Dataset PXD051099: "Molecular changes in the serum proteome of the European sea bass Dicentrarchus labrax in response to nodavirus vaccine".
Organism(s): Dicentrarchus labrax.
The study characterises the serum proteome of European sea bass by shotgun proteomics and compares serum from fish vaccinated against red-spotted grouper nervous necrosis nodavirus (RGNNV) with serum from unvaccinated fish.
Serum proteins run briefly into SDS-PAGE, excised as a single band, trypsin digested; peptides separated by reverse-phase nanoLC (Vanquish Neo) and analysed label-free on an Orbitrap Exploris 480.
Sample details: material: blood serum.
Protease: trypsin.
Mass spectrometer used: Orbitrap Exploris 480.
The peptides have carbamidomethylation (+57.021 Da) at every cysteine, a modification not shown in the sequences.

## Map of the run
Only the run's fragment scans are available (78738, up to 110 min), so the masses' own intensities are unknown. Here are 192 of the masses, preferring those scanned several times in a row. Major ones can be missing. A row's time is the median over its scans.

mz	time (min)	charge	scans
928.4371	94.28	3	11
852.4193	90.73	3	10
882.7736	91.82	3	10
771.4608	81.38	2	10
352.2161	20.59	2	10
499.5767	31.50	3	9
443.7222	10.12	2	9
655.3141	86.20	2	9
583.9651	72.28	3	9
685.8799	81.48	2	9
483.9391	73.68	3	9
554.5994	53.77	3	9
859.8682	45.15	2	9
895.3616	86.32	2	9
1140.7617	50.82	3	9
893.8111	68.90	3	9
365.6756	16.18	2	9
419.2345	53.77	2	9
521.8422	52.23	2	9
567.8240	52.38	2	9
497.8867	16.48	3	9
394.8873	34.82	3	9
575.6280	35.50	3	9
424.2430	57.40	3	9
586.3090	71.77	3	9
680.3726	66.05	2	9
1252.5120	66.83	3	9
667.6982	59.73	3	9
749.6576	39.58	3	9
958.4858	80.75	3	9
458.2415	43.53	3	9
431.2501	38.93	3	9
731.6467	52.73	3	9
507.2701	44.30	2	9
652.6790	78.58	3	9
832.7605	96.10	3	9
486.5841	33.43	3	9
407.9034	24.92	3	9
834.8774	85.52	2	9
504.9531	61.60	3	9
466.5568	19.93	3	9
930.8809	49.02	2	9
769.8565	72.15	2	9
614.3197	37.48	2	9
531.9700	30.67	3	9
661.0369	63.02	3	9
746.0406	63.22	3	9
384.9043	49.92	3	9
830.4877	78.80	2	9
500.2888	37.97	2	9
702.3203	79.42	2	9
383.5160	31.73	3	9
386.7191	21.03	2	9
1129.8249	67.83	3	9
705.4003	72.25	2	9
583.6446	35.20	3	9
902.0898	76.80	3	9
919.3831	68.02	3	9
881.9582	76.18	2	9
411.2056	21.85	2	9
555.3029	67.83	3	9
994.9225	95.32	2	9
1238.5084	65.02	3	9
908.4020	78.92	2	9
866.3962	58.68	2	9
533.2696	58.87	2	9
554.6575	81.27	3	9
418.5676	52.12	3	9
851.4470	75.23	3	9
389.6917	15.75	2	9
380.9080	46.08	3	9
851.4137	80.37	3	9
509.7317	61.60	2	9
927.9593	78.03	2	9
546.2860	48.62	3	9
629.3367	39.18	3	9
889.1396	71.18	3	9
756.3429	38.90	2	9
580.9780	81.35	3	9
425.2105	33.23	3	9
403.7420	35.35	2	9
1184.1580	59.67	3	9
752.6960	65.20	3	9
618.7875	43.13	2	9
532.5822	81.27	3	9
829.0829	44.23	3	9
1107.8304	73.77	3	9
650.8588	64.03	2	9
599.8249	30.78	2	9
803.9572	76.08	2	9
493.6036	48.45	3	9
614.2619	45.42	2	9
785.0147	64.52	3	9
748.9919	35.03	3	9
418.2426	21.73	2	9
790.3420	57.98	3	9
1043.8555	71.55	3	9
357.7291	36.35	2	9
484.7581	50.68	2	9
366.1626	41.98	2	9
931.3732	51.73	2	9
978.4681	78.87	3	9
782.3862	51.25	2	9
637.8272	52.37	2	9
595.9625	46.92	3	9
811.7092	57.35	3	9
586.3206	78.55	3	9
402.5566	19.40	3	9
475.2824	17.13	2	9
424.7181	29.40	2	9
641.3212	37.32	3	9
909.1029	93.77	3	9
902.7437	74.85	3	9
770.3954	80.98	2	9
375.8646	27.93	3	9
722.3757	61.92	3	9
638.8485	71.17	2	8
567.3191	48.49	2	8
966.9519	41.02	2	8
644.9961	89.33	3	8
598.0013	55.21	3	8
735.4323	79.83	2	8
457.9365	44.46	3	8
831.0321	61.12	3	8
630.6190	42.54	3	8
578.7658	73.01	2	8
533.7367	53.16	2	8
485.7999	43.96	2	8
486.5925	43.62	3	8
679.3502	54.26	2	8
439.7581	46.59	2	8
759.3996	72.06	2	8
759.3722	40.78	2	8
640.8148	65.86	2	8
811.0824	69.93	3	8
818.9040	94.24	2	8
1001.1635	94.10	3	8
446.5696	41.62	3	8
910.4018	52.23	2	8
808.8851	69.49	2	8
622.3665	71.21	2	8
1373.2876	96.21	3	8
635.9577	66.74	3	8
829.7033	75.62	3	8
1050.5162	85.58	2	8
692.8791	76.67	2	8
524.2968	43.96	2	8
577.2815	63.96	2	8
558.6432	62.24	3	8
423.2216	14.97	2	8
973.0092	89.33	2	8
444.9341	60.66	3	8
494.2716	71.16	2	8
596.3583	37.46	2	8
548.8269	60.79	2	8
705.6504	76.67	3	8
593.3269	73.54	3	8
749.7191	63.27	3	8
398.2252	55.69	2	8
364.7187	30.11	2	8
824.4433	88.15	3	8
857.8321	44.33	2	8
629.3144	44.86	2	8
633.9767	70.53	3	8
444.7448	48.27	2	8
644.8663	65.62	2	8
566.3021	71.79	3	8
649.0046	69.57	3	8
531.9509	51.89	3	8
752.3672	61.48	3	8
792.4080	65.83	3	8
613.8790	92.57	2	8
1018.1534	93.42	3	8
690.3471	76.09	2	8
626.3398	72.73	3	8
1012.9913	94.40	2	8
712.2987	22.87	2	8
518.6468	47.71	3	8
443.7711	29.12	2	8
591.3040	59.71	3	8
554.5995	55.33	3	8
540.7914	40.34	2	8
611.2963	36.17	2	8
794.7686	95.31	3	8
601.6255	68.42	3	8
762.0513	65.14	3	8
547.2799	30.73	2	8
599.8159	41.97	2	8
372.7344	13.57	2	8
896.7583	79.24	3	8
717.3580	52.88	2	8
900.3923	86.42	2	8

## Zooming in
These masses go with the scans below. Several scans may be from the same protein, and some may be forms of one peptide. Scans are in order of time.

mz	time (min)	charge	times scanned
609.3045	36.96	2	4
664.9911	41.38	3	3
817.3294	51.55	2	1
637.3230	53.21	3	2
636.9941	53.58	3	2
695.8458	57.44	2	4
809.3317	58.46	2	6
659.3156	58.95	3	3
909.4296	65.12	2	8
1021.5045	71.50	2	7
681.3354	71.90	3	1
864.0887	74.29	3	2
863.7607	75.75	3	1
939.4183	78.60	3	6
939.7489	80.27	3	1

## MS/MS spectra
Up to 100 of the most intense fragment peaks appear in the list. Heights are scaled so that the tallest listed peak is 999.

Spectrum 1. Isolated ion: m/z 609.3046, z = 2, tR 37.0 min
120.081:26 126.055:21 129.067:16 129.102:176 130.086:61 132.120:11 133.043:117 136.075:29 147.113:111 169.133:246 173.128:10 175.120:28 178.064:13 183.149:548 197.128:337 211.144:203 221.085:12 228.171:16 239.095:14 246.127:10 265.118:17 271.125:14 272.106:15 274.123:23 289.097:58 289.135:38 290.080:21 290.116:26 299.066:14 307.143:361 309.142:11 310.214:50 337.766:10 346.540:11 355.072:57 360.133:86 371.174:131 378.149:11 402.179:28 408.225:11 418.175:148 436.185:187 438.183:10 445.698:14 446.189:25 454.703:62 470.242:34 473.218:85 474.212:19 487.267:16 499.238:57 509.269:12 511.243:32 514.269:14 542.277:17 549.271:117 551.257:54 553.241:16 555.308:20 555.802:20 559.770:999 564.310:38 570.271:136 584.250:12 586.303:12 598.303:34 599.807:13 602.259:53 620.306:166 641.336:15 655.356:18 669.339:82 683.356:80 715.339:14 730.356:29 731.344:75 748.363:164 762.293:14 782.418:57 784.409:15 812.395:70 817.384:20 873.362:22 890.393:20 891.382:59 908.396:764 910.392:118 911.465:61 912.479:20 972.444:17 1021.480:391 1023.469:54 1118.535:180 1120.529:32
Possible sequences:
#1 VPICQAIECK - confident
Protein: Sushi domain-containing protein (A0A8C4NNZ1)
Ions assigned: y_9++ (559.770), y_7+ (908.396), internal PI-CO (183.149), y_8+ (1021.480), y_2+ (307.143), b_2+ (197.128), a_2+ (169.133), internal PI (211.144), y_3+ (436.185), y_9+ (1118.535), y_1-H2O+ (129.102), y_5+ (620.306), y_6+ (748.363), y_3-H2O+ (418.175), internal PICQA (570.271), internal PIC (371.174), y_4+ (549.271), immonium C(cam) (133.043), y_1+ (147.113), internal CQA (360.133), internal ICQA (473.218), b_6+ (669.339), internal PICQAI (683.356), y_6-NH3+ (731.344), y_7++ (454.703), y_1-NH3+ (130.086), b_8+ (911.465), internal CQ (289.097), b_7+ (782.418), y_9-NH3++ (551.257), b_3+ (310.214), y_2-H2O+ (289.135), b_4+ (470.242), b_5+ (598.303), y_8++ (511.243), y_6-H2O+ (730.356), internal ICQ (402.179), y_2-NH3+ (290.116), y_7-NH3++ (446.189), internal IC (274.123), internal EC (290.080), y_7-H2O+ (890.393), y_7-H2O++ (445.698), internal IC-CO (246.127)

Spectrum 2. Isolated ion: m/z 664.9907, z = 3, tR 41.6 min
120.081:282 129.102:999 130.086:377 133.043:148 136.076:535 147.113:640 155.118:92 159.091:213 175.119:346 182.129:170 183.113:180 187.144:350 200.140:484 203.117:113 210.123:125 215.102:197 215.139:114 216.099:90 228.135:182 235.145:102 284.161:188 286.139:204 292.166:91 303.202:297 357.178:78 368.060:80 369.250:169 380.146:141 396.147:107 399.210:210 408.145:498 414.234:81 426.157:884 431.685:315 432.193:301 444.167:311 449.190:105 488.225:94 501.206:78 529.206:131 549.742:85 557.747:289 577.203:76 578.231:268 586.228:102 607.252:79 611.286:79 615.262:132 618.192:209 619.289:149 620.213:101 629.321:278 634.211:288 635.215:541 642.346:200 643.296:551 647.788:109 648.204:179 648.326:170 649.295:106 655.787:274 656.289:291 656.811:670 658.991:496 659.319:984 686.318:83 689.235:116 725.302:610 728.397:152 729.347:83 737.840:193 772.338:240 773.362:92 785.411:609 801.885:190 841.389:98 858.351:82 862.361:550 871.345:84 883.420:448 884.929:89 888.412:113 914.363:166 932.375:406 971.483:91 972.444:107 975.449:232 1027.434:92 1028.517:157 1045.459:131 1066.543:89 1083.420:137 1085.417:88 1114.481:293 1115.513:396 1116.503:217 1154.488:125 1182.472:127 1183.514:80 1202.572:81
Possible sequences:
#1 QVYKEQEILHFECNR - confident
Protein: Sushi domain-containing protein (A0A8C4NNZ1)
Ions assigned: parent-NH3+++ (659.319), y_5+ (725.302), y_6+ (862.361), immonium Y (136.076), parent-H2O+++ (658.991), a_2+ (200.140), y_13++ (883.420), y_1+ (175.119), y_6++ (431.685), immonium F (120.081), y_4+ (578.231), y_7+ (975.449), y_11++ (737.840), y_12++ (801.885), b_2+ (228.135), b_5+ (648.326), immonium C(cam) (133.043), b_2-H2O+ (210.123), b_7-NH3+ (888.412), y_3+ (449.190), y_7++ (488.225)

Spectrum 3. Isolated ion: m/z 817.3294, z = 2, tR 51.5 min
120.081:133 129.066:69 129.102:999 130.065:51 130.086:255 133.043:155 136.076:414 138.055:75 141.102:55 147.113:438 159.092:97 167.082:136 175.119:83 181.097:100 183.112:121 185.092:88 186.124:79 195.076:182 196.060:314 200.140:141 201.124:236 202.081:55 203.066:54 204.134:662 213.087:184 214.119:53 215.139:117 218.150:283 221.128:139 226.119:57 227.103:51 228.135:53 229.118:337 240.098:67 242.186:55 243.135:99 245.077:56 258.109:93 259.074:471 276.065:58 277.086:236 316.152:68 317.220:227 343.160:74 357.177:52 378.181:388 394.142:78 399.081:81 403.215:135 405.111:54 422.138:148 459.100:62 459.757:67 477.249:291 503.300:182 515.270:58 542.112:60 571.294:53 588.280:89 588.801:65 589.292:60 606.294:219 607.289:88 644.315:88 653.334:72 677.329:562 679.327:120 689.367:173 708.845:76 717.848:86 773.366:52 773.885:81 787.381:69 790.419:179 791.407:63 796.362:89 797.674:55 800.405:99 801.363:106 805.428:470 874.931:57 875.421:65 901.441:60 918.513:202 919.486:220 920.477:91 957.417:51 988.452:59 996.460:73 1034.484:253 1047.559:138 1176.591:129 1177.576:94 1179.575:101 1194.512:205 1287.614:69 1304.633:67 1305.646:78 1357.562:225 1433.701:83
Possible sequences:
#1 EM(+15.99)YCDETGEWIGK - confident
Protein: Sushi domain-containing protein (A0A8C4NNZ1)
Ions assigned: y_1-H2O+ (129.102), y_2+ (204.134), b_2-H2O+ (259.074), y_1+ (147.113), immonium Y (136.076), y_1-NH3+ (130.086), y_9+ (1034.484), b_2+ (277.086), y_3+ (317.220), y_11+ (1357.562), y_10+ (1194.512), b_2-CH4SO+ (213.087), y_4+ (503.300), y_7+ (790.419), y_6+ (689.367), immonium C(cam) (133.043), b_3-H2O+ (422.138), immonium W (159.092), y_2-H2O+ (186.124), y_8-H2O+ (901.441), internal CDE (405.111)

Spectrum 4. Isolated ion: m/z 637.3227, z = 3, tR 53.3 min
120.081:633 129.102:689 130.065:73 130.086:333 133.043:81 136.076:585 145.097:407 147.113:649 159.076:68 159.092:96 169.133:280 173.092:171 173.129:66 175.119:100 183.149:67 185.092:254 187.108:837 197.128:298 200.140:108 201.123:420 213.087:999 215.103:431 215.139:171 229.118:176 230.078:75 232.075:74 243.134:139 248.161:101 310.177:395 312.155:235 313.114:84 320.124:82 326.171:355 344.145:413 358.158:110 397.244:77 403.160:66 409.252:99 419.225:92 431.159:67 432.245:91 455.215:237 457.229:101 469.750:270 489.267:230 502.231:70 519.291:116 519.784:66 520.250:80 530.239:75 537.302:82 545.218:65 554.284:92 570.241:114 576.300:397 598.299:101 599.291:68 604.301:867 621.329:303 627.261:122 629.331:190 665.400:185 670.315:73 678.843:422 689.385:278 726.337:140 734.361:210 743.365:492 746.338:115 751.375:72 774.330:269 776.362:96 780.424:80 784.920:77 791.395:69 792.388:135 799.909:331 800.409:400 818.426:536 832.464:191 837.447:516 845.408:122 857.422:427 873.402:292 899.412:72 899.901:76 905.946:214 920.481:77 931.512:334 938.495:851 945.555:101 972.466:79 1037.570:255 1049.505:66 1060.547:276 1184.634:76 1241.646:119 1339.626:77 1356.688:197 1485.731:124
Possible sequences:
#1 VPDIEN(+0.98)GFVTGDKQVYK - confident
Protein: Sushi domain-containing protein (A0A8C4NNZ1)
Ions assigned: internal PD (213.087), y_16+++ (604.301), y_8+ (938.495), y_1-H2O+ (129.102), y_1+ (147.113), immonium F (120.081), immonium Y (136.076), y_7+ (837.447), y_13++ (743.365), y_15++ (857.422), y_12++ (678.843), internal VT (201.123), y_14++ M+1 (800.409), y_2+ (310.177), internal PDI (326.171), y_1-NH3+ (130.086), y_14++ (799.909), y_11++ (621.329), b_2+ (197.128), b_8+ (873.402), a_2+ (169.133), y_8++ (469.750), y_9+ (1037.570), internal PD-CO (185.092), internal PDIE (455.215), b_3+ (312.155), y_16++ (905.946), y_13-H2O++ (734.361), y_12+ (1356.688), y_5+ (665.400), internal DI (229.118), internal IE-CO (215.139), b_7+ (726.337), internal IE (243.134), b_15-NH3++ (792.388), y_13+ (1485.731), internal PDIEN(+0.98)G (627.261), a_8+ (845.408), y_11+ (1241.646), y_9++ (519.291), internal PDIEN(+0.98) (570.241), y_3+ (409.252), b_5+ (554.284), y_7++ (419.225), internal N(+0.98)GF (320.124), y_4+ (537.302), y_6+ (780.424), b_9+ (972.466), y_8-H2O+ (920.481), y_10+ (1184.634), b_14++ (751.375), y_14-NH3++ (791.395), internal TG (159.076), internal VT-CO (173.129)

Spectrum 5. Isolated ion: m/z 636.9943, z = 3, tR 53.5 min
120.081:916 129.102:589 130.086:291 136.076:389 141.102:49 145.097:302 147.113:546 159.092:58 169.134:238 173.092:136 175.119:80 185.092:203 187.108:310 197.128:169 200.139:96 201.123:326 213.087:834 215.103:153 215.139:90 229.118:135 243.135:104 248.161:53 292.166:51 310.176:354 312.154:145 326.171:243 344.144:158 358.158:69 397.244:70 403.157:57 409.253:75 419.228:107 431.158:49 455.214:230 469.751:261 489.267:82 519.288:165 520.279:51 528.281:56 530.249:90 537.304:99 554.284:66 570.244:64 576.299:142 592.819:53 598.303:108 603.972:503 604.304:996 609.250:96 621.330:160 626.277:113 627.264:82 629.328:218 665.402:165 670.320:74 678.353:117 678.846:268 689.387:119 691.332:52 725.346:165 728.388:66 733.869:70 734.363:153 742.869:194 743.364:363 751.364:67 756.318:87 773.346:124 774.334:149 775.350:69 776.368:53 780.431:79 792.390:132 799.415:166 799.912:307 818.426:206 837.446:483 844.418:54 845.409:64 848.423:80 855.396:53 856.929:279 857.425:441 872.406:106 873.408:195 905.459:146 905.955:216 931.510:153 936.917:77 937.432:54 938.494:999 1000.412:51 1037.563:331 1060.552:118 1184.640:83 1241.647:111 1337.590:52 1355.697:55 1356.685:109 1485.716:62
Against scan 4, the neutral mass is about 0.99 Da lighter. Shared peaks include that scan's y_7++, y_8+, y_8++, y_9+, y_9++, y_10+, y_11+ and y_11++. Moved by the same mass, divided by the ion's charge: scan 4's b_7+ to 725.346, b_8+ to 872.406, y_12+ to 1355.697, y_12++ to 678.353, y_13++ to 742.869.
Possible sequences:
#1 VPDIENGFVTGDKQVYK - confident
Protein: Sushi domain-containing protein (A0A8C4NNZ1)
Ions assigned: y_8+ (938.494), y_16+++ M+1 (604.304), immonium F (120.081), internal PD (213.087), y_1-H2O+ (129.102), y_1+ (147.113), y_16+++ (603.972), y_7+ (837.446), y_15++ M+1 (857.425), immonium Y (136.076), y_2+ (310.176), y_9+ (1037.563), internal VT (201.123), y_14++ M+1 (799.912), y_1-NH3+ (130.086), y_15++ (856.929), y_8++ (469.751), internal PDI (326.171), a_2+ (169.134), internal PDIE (455.214), y_16++ M+1 (905.955), internal PD-CO (185.092), y_13++ (742.869), b_2+ (197.128), y_14++ (799.415), y_5+ (665.402), y_9++ (519.288), b_7+ (725.346), y_11++ (621.330), y_13-NH3++ (734.363), y_16++ (905.459), b_3+ (312.154), internal DI (229.118), y_12++ (678.353), internal PDIENG (626.277), y_11+ (1241.647), y_7++ (419.228), b_8+ (872.406), internal IE (243.135), y_4+ (537.304), internal IE-CO (215.139), y_10+ (1184.640), y_15-NH3++ (848.423), y_6+ (780.431), y_13-H2O++ (733.869), b_5+ (554.284), y_12+ (1355.697), a_8+ (844.418), b_8-NH3+ (855.396), y_10++ (592.819), y_4-NH3+ (520.279), y_2-H2O+ (292.166)
Further peaks fit a co-eluting peptide: DVEIEISGPSTK (2+, m/z 637.83): b_2+ (215.103), y_2+ (248.161), b_3+ (344.144), y_5+ (489.267), y_6+ (576.299), y_7+ (689.387), y_8+ (818.426), y_9+ (931.510), y_10+ (1060.552)

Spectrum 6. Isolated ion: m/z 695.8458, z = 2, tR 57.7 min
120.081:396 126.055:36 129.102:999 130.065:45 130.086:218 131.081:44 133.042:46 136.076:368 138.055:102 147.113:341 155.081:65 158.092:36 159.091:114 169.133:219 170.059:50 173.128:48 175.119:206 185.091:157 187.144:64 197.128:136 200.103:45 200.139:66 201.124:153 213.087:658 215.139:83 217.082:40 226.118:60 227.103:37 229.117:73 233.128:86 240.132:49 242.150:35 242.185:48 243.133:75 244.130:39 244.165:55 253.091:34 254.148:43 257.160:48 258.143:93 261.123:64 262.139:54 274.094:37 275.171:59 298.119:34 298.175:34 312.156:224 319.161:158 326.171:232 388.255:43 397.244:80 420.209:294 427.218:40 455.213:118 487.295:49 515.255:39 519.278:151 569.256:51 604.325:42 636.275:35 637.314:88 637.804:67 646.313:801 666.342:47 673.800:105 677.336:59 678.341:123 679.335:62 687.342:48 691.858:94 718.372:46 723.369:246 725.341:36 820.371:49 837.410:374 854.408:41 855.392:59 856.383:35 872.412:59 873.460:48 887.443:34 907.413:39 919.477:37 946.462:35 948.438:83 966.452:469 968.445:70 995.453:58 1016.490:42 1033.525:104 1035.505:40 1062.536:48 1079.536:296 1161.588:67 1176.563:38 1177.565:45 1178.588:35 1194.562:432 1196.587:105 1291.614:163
Relative to scan 5, this peptide measures about 518.28 Da lighter. Recurring here: scan 5's b_2+, b_3+, b_7+, b_8+ and y_1+. Moved by the same mass: scan 5's y_6+ to 262.139 (y_2+ here), y_7+ to 319.161 (y_3+ here), y_8+ to 420.209 (y_4+ here), y_9+ to 519.278 (y_5+ here), y_10+ to 666.342 (y_6+ here).
Possible sequences:
#1 VPDIENGFVTGDK - confident
Protein: Sushi domain-containing protein (A0A8C4NNZ1)
Ions assigned: y_1-H2O+ (129.102), y_12++ (646.313), internal PD (213.087), y_9+ (966.452), y_11+ (1194.562), immonium F (120.081), y_8+ (837.410), y_1+ (147.113), y_10+ (1079.536), y_4+ (420.209), y_7+ (723.369), internal PDI (326.171), b_3+ (312.156), a_2+ (169.133), y_1-NH3+ (130.086), y_12+ (1291.614), y_3+ (319.161), internal PD-CO (185.091), internal VT (201.124), y_5+ (519.278), b_2+ (197.128), internal PDIE (455.213), internal VTG (258.143), internal IE-CO (215.139), y_9-H2O+ (948.438), internal IE (243.133), internal DI (229.117), y_12-NH3++ (637.804), b_8+ (872.412), b_8-NH3+ (855.392), y_2+ (262.139), internal PDIEN (569.256), internal VTG-H2O (240.132), internal VT-CO (173.128), y_6+ (666.342), y_11-H2O+ M+1 (1177.565), b_8-H2O+ (854.408), y_2-H2O+ (244.130), y_11-H2O+ (1176.563), b_7+ (725.341)

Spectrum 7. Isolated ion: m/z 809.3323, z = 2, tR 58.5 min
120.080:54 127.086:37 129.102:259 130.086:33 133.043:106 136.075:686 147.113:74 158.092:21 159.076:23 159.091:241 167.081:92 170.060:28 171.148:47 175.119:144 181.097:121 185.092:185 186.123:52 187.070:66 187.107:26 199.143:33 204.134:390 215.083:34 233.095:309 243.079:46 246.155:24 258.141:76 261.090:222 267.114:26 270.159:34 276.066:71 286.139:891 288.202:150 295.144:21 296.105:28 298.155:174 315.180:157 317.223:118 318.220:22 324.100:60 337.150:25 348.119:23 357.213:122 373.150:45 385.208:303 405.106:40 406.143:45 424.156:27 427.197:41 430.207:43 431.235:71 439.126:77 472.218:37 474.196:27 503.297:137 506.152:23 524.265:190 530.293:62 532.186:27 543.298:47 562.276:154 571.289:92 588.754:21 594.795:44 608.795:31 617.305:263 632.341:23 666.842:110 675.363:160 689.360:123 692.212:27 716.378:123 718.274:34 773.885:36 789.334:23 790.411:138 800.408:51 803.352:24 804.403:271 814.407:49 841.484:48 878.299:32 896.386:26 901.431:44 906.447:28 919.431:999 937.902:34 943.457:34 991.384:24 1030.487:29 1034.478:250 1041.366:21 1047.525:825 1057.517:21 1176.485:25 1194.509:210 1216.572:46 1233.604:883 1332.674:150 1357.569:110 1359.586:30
Relative to scan 3, this peptide measures about 15.99 Da lighter. Shared peaks include scan 3's y_1+, y_2+, y_4+, y_6+, y_7+, y_9+, y_10+ and y_11+. Shifted by that mass: scan 3's b_2+ to 261.090.
Possible sequences:
#1 EMYCDETGEWIGK - confident
Protein: Sushi domain-containing protein (A0A8C4NNZ1)
Ions assigned: immonium Y (136.075), y_2+ (204.134), a_2+ (233.095), y_1-H2O+ (129.102), y_9+ (1034.478), immonium W (159.091), b_2+ (261.090), y_10+ (1194.509), y_7+ (790.411), y_4+ (503.297), y_6+ (689.360), y_11+ (1357.569), immonium C(cam) (133.043), internal YCD (439.126), y_1+ (147.113), y_2-H2O+ (186.123), b_2-H2O+ (243.079), b_3-H2O+ (406.143), internal GEW (373.150), internal CDE (405.106), y_1-NH3+ (130.086), internal TGEW (474.196), b_3+ (424.156), y_2-NH3+ (187.107), y_5+ (632.341), internal CDET (506.152), y_10-H2O++ (588.754)

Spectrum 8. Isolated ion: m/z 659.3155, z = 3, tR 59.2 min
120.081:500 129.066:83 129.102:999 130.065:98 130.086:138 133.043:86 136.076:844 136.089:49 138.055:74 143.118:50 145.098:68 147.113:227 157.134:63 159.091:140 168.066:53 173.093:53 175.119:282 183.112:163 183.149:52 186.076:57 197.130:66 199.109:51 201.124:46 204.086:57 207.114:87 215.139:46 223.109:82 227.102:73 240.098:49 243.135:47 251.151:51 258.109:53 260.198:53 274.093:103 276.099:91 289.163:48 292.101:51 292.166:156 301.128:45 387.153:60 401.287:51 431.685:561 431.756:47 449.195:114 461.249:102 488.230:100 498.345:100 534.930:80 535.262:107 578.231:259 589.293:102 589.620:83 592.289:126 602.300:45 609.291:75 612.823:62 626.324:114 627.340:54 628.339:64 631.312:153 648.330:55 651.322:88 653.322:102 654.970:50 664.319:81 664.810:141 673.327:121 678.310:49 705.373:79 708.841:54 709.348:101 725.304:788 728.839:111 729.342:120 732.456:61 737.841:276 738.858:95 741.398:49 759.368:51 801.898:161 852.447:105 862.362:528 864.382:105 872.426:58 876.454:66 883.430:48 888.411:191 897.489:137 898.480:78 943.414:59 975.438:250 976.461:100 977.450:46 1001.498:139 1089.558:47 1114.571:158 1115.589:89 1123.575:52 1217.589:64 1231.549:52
Relative to scan 2, the neutral mass is about 17.03 Da lighter. Recurring here: scan 2's y_5+, y_6+, y_6++, y_7+, y_7++, y_11++, y_12++ and y_13++. Shifted by that mass: that scan's b_5+ to 631.312.
Possible sequences:
#1 (-17.03)-QVYKEQEILHFECNR - confident
Protein: Sushi domain-containing protein (A0A8C4NNZ1)
Ions assigned: immonium Y (136.076), y_5+ (725.304), y_6++ (431.685), y_6+ (862.362), immonium F (120.081), y_1+ (175.119), y_11++ (737.841), y_4+ (578.231), y_7+ (975.438), b_7+ (888.411), a_2+ (183.112), y_12++ (801.898), b_9+ (1114.571), internal YK (292.166), b_5+ (631.312), y_10-NH3++ (664.810), b_8+ (1001.498), y_10++ (673.327), y_11-NH3++ (729.342), y_3+ (449.195), b_10++ (626.324), y_11-H2O++ (728.839), y_12+++ M+1 (535.262), parent-H2O+++ (653.322), y_7++ (488.230), immonium C(cam) (133.043), y_10-H2O++ (664.319), y_12+++ (534.930), y_9++ (609.291), y_9+ (1217.589), internal EQE (387.153), internal EQ (258.109), internal LH (251.151), b_6+ (759.368), internal EQ-H2O (240.098), y_2+ (289.163), y_13++ (883.430), internal EI (243.135), internal EI-CO (215.139)

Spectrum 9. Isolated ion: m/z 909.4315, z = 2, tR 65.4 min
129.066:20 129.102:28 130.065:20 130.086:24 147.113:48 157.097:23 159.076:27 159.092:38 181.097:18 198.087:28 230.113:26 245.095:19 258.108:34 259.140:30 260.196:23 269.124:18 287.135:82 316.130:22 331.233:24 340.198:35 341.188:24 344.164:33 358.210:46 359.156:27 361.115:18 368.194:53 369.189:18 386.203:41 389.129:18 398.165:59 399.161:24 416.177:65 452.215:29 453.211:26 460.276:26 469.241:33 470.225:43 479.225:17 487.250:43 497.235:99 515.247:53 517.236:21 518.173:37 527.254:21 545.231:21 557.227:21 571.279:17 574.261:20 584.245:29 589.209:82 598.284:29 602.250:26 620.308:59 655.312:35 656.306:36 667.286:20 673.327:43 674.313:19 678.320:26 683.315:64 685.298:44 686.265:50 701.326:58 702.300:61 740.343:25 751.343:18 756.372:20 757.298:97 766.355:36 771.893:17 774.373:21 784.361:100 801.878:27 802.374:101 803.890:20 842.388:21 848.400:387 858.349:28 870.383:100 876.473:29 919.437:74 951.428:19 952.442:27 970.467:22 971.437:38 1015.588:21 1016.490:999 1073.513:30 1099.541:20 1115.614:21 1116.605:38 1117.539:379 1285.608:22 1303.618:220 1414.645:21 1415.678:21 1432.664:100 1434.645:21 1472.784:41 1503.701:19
Possible sequences:
#1 VGTGAEWTPAPMCEAIK - confident
Protein: Sushi domain-containing protein (A0A8C4NNZ1)
Ions assigned: y_9+ (1016.490), y_7+ (848.400), y_10+ (1117.539), y_11+ (1303.618), b_8+ (802.374), b_8-H2O+ (784.361), y_12+ (1432.664), b_6-H2O+ (497.235), internal PMCEA (589.209), internal GTGA (287.135), y_8+ (919.437), b_7-H2O+ (683.315), y_5+ (620.308), b_7+ (701.326), b_5-H2O+ (368.194), b_6+ (515.247), internal PAPMCE (686.265), y_1+ (147.113), a_5+ (358.210), a_6+ (487.250), a_7+ (673.327), b_5+ (386.203), immonium W (159.092), internal PMCE (518.173), internal GAE (258.108), a_2+ (129.102), internal TGAE (359.156), internal GT (159.076), b_10-H2O+ (952.442), y_4+ (460.276), internal TGA (230.113), y_1-NH3+ (130.086), y_3+ (331.233), y_2+ (260.196), b_2+ (157.097), b_10+ (970.467), y_11-H2O+ (1285.608), internal EW (316.130), a_8+ (774.373), y_12-H2O+ (1414.645), internal GA (129.066), y_13+ (1503.701), internal PMC (389.129), internal CEA (361.115), y_6+ (751.343)

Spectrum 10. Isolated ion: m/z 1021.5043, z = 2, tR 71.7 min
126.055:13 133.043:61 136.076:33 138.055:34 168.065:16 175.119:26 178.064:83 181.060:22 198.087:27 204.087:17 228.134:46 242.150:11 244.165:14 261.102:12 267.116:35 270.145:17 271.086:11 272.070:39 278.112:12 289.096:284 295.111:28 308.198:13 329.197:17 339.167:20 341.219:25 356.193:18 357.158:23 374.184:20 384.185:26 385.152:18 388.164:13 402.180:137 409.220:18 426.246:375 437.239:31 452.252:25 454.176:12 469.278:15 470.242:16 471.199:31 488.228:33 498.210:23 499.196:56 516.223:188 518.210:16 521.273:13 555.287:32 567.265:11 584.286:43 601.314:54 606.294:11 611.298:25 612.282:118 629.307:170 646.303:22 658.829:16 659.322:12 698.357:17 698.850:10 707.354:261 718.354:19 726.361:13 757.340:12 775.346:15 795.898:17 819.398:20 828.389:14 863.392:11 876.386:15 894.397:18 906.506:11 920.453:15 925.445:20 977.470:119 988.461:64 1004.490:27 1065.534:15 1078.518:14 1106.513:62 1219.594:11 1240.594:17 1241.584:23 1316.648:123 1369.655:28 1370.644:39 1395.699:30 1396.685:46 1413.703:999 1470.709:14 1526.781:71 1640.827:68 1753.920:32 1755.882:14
Possible sequences:
#1 CQLNLPPIEGTTYEPPGR - confident
Protein: Sushi domain-containing protein (A0A8C4NNZ1)
Ions assigned: y_13+ (1413.703), y_4+ (426.246), b_2+ (289.096), y_13++ (707.354), b_4+ (516.223), b_5+ (629.307), b_3+ (402.180), y_12+ (1316.648), y_9+ (977.470), b_5-NH3+ (612.282), y_14+ (1526.781), y_15+ (1640.827), y_10+ (1106.513), a_1+ (133.043), b_4-NH3+ (499.196), a_5+ (601.314), internal LN (228.134), y_13-NH3+ (1396.685), b_2-NH3+ (272.070), immonium Y (136.076), a_4+ (488.228), y_5+ (555.287), y_16+ (1753.920), internal PPIE (437.239), y_13-H2O+ (1395.699), y_1+ (175.119), internal LNL (341.219), b_5-H2O+ (611.298), b_4-H2O+ (498.210), y_7+ (819.398), a_3+ (374.184), y_6+ (718.354), b_3-NH3+ (385.152), internal QLN (356.193), y_4-NH3+ (409.220), y_3+ (329.197), y_12++ (658.829), internal QLNL (469.278), y_8+ (920.453), b_9+ (1065.534), internal LPP (308.198), b_6+ (726.361), a_2+ (261.102), y_11+ (1219.594), b_2-H2O+ (271.086), internal QL (242.150)

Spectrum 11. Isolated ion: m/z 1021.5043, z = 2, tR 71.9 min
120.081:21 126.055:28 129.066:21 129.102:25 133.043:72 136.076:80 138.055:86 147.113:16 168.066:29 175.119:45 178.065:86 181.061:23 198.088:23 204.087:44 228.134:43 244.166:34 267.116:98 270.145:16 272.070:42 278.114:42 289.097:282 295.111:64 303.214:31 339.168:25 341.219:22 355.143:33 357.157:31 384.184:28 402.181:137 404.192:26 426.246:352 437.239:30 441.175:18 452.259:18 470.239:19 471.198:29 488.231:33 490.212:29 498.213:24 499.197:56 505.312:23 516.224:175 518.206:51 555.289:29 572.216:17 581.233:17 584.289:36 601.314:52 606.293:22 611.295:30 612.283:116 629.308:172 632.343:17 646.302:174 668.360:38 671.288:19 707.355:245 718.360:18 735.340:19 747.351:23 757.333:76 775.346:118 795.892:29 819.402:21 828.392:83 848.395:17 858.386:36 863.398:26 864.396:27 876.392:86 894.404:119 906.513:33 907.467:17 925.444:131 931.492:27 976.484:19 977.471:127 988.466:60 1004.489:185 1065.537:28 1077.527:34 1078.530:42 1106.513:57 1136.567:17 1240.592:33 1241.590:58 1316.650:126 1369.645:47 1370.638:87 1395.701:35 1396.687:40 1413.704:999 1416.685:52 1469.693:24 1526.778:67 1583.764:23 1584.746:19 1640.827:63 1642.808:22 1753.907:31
Same precursor as scan 10 and at about the same time. The peaks in common include that scan's y_9+, y_10+, y_12+, y_13+, y_13++, y_14+, y_15+ and y_16+.
Possible sequences:
#1 CQLNLPPIEGTTYEPPGR - confident
Protein: Sushi domain-containing protein (A0A8C4NNZ1)
Ions assigned: y_13+ (1413.704), y_4+ (426.246), b_2+ (289.097), y_13++ (707.355), b_4+ (516.224), b_5+ (629.308), b_3+ (402.181), y_9+ (977.471), y_12+ (1316.650), b_5-NH3+ (612.283), immonium Y (136.076), a_1+ (133.043), y_14+ (1526.778), y_15+ (1640.827), y_10+ (1106.513), b_4-NH3+ (499.197), a_5+ (601.314), y_1+ (175.119), internal LN (228.134), b_2-NH3+ (272.070), y_13-NH3+ (1396.687), y_13-H2O+ (1395.701), a_4+ (488.231), y_16+ (1753.907), internal PPIE (437.239), b_5-H2O+ (611.295), y_5+ (555.289), b_9+ (1065.537), b_4-H2O+ (498.213), internal LNL (341.219), y_7+ (819.402)

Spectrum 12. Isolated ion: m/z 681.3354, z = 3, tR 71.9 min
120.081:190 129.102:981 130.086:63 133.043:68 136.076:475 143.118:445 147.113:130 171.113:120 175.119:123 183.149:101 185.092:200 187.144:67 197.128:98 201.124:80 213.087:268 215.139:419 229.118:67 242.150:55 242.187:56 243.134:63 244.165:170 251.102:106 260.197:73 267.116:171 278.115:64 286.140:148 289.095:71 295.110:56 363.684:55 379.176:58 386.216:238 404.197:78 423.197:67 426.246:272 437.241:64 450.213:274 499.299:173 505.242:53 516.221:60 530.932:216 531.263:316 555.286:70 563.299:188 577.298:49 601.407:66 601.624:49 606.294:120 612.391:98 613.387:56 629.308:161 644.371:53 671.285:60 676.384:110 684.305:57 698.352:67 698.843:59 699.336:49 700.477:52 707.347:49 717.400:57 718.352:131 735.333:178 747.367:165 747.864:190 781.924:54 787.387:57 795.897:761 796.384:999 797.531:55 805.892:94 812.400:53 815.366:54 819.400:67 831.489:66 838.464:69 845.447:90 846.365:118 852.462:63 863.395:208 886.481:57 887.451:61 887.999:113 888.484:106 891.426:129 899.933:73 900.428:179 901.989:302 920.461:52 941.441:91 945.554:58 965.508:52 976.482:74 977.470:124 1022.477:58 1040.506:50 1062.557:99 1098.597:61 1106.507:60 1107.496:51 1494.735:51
Same neutral mass as scan 10, in a different charge state and at about the same time. Shared peaks include scan 10's y_4+, y_5+, y_6+, y_7+, y_8+, y_9+, y_10+ and y_13++.
Possible sequences:
#1 CQLNLPPIEGTTYEPPGR - probable
Protein: Sushi domain-containing protein (A0A8C4NNZ1)
Ions assigned: immonium Y (136.076), y_4+ (426.246), b_5+ (629.308), y_6+ (718.352), y_9+ (977.470), y_1+ (175.119), b_2+ (289.095), y_5+ (555.286), a_1+ (133.043), y_13-H2O++ (698.352), y_7+ (819.400), b_4+ (516.221), y_10+ (1106.507), y_13-NH3++ (698.843), y_15-NH3++ (812.400), y_8+ (920.461), y_13++ (707.347)
Further peaks fit a co-eluting peptide: MYYNVEYTIQETTCPK (3+, m/z 680.64): y_1+ (147.113), y_2+ (244.165), b_2+ (295.110), y_3+ (404.197), y_4+ (505.242), y_5+ (606.294), b_5+ (671.285), y_6+ (735.333), y_7+ (863.395), y_8+ (976.482)

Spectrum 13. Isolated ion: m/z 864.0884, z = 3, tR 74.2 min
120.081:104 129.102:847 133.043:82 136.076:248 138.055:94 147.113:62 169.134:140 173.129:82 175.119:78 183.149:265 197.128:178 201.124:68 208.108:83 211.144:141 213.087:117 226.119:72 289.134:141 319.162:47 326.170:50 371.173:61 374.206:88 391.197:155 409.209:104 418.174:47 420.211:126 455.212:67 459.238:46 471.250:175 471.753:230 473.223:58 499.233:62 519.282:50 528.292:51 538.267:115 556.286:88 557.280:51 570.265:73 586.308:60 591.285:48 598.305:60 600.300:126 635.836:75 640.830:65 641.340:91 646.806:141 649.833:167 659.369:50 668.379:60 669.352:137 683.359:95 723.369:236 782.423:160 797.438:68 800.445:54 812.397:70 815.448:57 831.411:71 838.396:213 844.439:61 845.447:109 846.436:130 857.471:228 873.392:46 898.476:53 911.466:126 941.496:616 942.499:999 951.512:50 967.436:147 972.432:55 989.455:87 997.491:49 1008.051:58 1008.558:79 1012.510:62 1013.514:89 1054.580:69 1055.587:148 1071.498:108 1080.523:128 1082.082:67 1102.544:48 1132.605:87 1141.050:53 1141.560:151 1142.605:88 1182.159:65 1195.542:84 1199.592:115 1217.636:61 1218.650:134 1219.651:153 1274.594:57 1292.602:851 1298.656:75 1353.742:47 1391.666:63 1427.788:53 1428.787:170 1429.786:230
Relative to scan 6, this peptide measures about 1199.57 Da heavier. Shared peaks include scan 6's b_2+, y_1+, y_3+, y_4+, y_5+ and y_7+.
Possible sequences:
#1 VPICQAIECKVPDIEN(+0.98)GFVTGDK - confident
Protein: Sushi domain-containing protein (A0A8C4NNZ1)
Ions assigned: y_12+ (1292.602), y_1-H2O+ (129.102), y_7+ (723.369), y_8+ (838.396), b_2+ (197.128), b_11++ (649.833), b_7+ (782.423), y_9+ (967.436), y_12++ (646.806), a_2+ (169.134), y_10+ (1080.523), b_10++ (600.300), y_4+ (420.211), b_8+ (911.466), b_10+ (1199.592), b_9+ (1071.498), immonium F (120.081), internal PICQAI (683.359), y_11+ (1195.542), immonium C(cam) (133.043), b_11+ (1298.656), internal PDIE (455.212), b_11-H2O++ (640.830), y_13+ (1391.666), y_1+ (147.113), internal PICQ (499.233), internal PIC (371.173), b_5+ (598.305), y_12-H2O+ (1274.594), internal PDI (326.170), y_5+ (519.282), internal ECK (418.174), y_3+ (319.162)

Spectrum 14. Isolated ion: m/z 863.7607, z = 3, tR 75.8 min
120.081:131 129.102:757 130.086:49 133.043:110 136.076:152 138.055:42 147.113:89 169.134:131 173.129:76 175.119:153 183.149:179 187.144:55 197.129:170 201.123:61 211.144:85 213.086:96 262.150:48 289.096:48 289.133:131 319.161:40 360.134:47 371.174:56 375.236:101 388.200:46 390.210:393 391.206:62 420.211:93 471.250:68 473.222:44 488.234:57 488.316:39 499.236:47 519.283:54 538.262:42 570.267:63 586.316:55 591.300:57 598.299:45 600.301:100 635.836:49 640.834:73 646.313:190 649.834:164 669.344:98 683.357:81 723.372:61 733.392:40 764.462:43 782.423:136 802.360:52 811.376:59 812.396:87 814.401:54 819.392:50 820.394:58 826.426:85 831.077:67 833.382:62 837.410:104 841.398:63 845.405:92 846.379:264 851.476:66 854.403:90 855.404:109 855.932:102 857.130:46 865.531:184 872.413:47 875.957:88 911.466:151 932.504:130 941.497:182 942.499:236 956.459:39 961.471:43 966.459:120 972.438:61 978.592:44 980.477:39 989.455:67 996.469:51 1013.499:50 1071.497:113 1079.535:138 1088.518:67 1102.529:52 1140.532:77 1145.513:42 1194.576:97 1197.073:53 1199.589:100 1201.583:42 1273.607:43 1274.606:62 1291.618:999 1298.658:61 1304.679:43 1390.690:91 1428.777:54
Compared with scan 13, this peptide measures about 0.98 Da lighter. The peaks in common include scan 13's b_10++, b_11+, b_11++, y_1+, y_3+, y_4+, y_5+ and y_7+. Moved by the same mass: scan 13's y_8+ to 837.410, y_9+ to 966.459, y_10+ to 1079.535, y_11+ to 1194.576, y_12+ to 1291.618.
Possible sequences:
#1 VPICQAIECKVPDIENGFVTGDK - confident
Protein: Sushi domain-containing protein (A0A8C4NNZ1)
Ions assigned: y_12+ (1291.618), y_1-H2O+ (129.102), y_12++ (646.313), b_2+ (197.129), b_11++ (649.834), b_8+ (911.466), y_10+ (1079.535), b_7+ (782.423), immonium F (120.081), a_2+ (169.134), y_9+ (966.459), b_9+ (1071.497), immonium C(cam) (133.043), y_8+ (837.410), b_10++ (600.301), b_10+ (1199.589), b_6+ (669.344), y_11+ (1194.576), y_4+ (420.211), y_13+ (1390.690), y_1+ (147.113), internal PICQAI (683.357), y_20++ (1140.532), b_11-H2O++ (640.834), internal PICQA (570.267), y_12-NH3+ (1274.606), y_7+ (723.372), b_11+ (1298.658), y_8-NH3+ (820.394), b_10-H2O++ (591.300), internal PIC (371.174), y_5+ (519.283), y_21++ (1197.073), y_8-H2O+ (819.392), y_1-NH3+ (130.086), internal CQA (360.134), internal PICQ (499.236), internal CKV (388.200), b_5+ (598.299), y_12-H2O+ (1273.607), y_3+ (319.161)

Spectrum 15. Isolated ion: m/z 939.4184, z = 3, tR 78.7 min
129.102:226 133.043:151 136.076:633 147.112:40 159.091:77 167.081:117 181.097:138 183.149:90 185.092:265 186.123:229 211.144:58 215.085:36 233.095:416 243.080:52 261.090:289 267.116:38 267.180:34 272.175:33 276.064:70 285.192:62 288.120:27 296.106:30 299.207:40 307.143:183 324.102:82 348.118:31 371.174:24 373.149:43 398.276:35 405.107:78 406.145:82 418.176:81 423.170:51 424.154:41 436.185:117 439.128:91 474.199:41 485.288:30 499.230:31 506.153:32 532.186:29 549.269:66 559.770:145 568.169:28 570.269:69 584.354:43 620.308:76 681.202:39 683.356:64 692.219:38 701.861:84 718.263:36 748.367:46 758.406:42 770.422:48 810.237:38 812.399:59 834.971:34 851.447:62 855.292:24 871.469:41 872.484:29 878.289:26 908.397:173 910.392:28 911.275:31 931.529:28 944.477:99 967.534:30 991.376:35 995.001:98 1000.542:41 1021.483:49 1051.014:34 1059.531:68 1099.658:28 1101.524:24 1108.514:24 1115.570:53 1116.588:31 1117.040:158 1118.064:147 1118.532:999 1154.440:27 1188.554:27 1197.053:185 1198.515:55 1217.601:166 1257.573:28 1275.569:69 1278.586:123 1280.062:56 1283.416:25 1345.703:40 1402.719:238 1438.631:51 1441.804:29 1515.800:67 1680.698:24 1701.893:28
Against scan 7, the neutral mass is about 1198.58 Da heavier. The peaks in common include scan 7's b_2+, b_3+ and y_1+. Shifted by that mass: that scan's y_2+ to 1402.719 (y_12+ here), y_4+ to 1701.893 (y_14+ here).
Possible sequences:
#1 EMYCDETGEWIGKVPICQAIECK - confident
Protein: Sushi domain-containing protein (A0A8C4NNZ1)
Ions assigned: y_9+ (1118.532), immonium Y (136.076), a_2+ (233.095), b_2+ (261.090), y_12+ (1402.719), internal GK (186.123), y_1-H2O+ (129.102), y_20++ (1197.053), y_2+ (307.143), y_7+ (908.397), y_10+ (1217.601), y_19++ (1117.040), immonium C(cam) (133.043), y_9++ (559.770), y_21++ (1278.586), y_3+ (436.185), y_16++ (944.477), y_17++ (995.001), internal YCD (439.128), internal PI-CO (183.149), y_12++ (701.861), b_3-H2O+ (406.145), internal YC (324.102), y_3-H2O+ (418.176), internal CDE (405.107), immonium W (159.091), y_5+ (620.308), internal CD (276.064), internal PICQA (570.269), y_18++ (1059.531), y_13+ (1515.800), y_4+ (549.269), internal PICQAI (683.356), y_14++ (851.447), internal GKV (285.192), internal PI (211.144), b_2-H2O+ (243.080), y_8+ (1021.483), y_6+ (748.367), internal GEW (373.149), y_13++ (758.406), internal TGEW (474.199), b_3+ (424.154), internal IGK (299.207), y_1+ (147.112), y_11+ (1345.703), b_5-H2O+ (681.202), b_6-H2O+ (810.237), internal IGKV (398.276), y_18-NH3++ (1051.014), internal CDET (506.153), internal PICQ (499.230), internal YC-CO (296.106), internal WIGK (485.288), y_14+ (1701.893), internal YCDE (568.169), internal ETG (288.120), internal PIC (371.174), y_19-NH3++ (1108.514), b_14-H2O+ (1680.698)

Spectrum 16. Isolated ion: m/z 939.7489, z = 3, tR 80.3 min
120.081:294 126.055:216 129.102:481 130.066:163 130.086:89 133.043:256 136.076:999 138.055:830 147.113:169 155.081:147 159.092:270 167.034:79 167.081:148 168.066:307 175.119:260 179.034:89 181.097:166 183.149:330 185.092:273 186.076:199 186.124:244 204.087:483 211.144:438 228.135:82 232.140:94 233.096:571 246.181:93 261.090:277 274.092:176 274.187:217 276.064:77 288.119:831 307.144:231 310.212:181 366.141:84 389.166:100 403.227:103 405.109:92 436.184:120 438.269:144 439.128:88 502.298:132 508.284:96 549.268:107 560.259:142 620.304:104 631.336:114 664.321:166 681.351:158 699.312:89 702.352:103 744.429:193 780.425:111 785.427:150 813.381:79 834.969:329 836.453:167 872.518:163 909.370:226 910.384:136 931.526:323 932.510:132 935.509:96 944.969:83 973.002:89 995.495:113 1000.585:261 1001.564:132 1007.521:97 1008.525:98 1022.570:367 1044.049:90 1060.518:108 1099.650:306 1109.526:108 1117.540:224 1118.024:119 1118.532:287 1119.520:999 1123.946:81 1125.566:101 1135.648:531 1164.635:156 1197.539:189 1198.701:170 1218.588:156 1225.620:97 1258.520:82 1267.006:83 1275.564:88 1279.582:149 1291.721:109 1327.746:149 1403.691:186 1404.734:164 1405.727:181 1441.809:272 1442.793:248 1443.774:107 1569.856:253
Compared with scan 15, the neutral mass is about 0.99 Da heavier. Recurring here: that scan's b_2+, y_1+, y_2+, y_3+, y_4+ and y_5+. Moved by the same mass, divided by the ion's charge: that scan's y_7+ to 909.370, y_9+ to 1119.520, y_9++ to 560.259, y_10+ to 1218.588, y_12+ to 1403.691.
Possible sequences:
#1 EMYCDETGEWIGKVPICQ(+0.98)AIECK - confident
Protein: Sushi domain-containing protein (A0A8C4NNZ1)
Ions assigned: immonium Y (136.076), y_9+ (1119.520), internal ETG (288.119), a_2+ (233.096), y_1-H2O+ (129.102), b_2+ (261.090), immonium W (159.092), immonium C(cam) (133.043), y_2+ (307.144), y_7+ (909.370), y_19++ (1117.540), y_20++ (1197.539), y_12+ (1403.691), internal VPI (310.212), y_1+ (147.113), y_10+ (1218.588), y_9++ (560.259), y_3+ (436.184), y_17++ (995.495), y_4+ (549.268), y_5+ (620.304), y_12++ (702.352), internal CDE (405.109), y_1-NH3+ (130.086), internal YCD (439.128), y_16++ (944.969)

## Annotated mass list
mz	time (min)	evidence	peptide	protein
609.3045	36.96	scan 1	VPICQAIECK	Sushi domain-containing protein (A0A8C4NNZ1)
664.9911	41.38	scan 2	QVYKEQEILHFECNR	Sushi domain-containing protein (A0A8C4NNZ1)
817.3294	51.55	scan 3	EM(+15.99)YCDETGEWIGK	Sushi domain-containing protein (A0A8C4NNZ1)
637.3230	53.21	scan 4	VPDIEN(+0.98)GFVTGDKQVYK	Sushi domain-containing protein (A0A8C4NNZ1)
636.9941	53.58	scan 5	VPDIENGFVTGDKQVYK	Sushi domain-containing protein (A0A8C4NNZ1)
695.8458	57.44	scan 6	VPDIENGFVTGDK	Sushi domain-containing protein (A0A8C4NNZ1)
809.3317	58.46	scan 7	EMYCDETGEWIGK	Sushi domain-containing protein (A0A8C4NNZ1)
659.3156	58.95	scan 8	(-17.03)-QVYKEQEILHFECNR	Sushi domain-containing protein (A0A8C4NNZ1)
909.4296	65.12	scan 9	VGTGAEWTPAPMCEAIK	Sushi domain-containing protein (A0A8C4NNZ1)
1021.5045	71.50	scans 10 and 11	CQLNLPPIEGTTYEPPGR	Sushi domain-containing protein (A0A8C4NNZ1)
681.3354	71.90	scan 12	CQLNLPPIEGTTYEPPGR	Sushi domain-containing protein (A0A8C4NNZ1)
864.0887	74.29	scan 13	VPICQAIECKVPDIEN(+0.98)GFVTGDK	Sushi domain-containing protein (A0A8C4NNZ1)
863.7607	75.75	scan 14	VPICQAIECKVPDIENGFVTGDK	Sushi domain-containing protein (A0A8C4NNZ1)
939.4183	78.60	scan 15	EMYCDETGEWIGKVPICQAIECK	Sushi domain-containing protein (A0A8C4NNZ1)
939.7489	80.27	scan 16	EMYCDETGEWIGKVPICQ(+0.98)AIECK	Sushi domain-containing protein (A0A8C4NNZ1)

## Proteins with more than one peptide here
- Scans 1, 2, 3, 4, 5, 6, 7, 8, 9, 10, 11, 12, 13, 14, 15 and 16: 9 peptides of Sushi domain-containing protein (A0A8C4NNZ1). These scans cover residues 189-239 and 254-288 of its 1129 residues.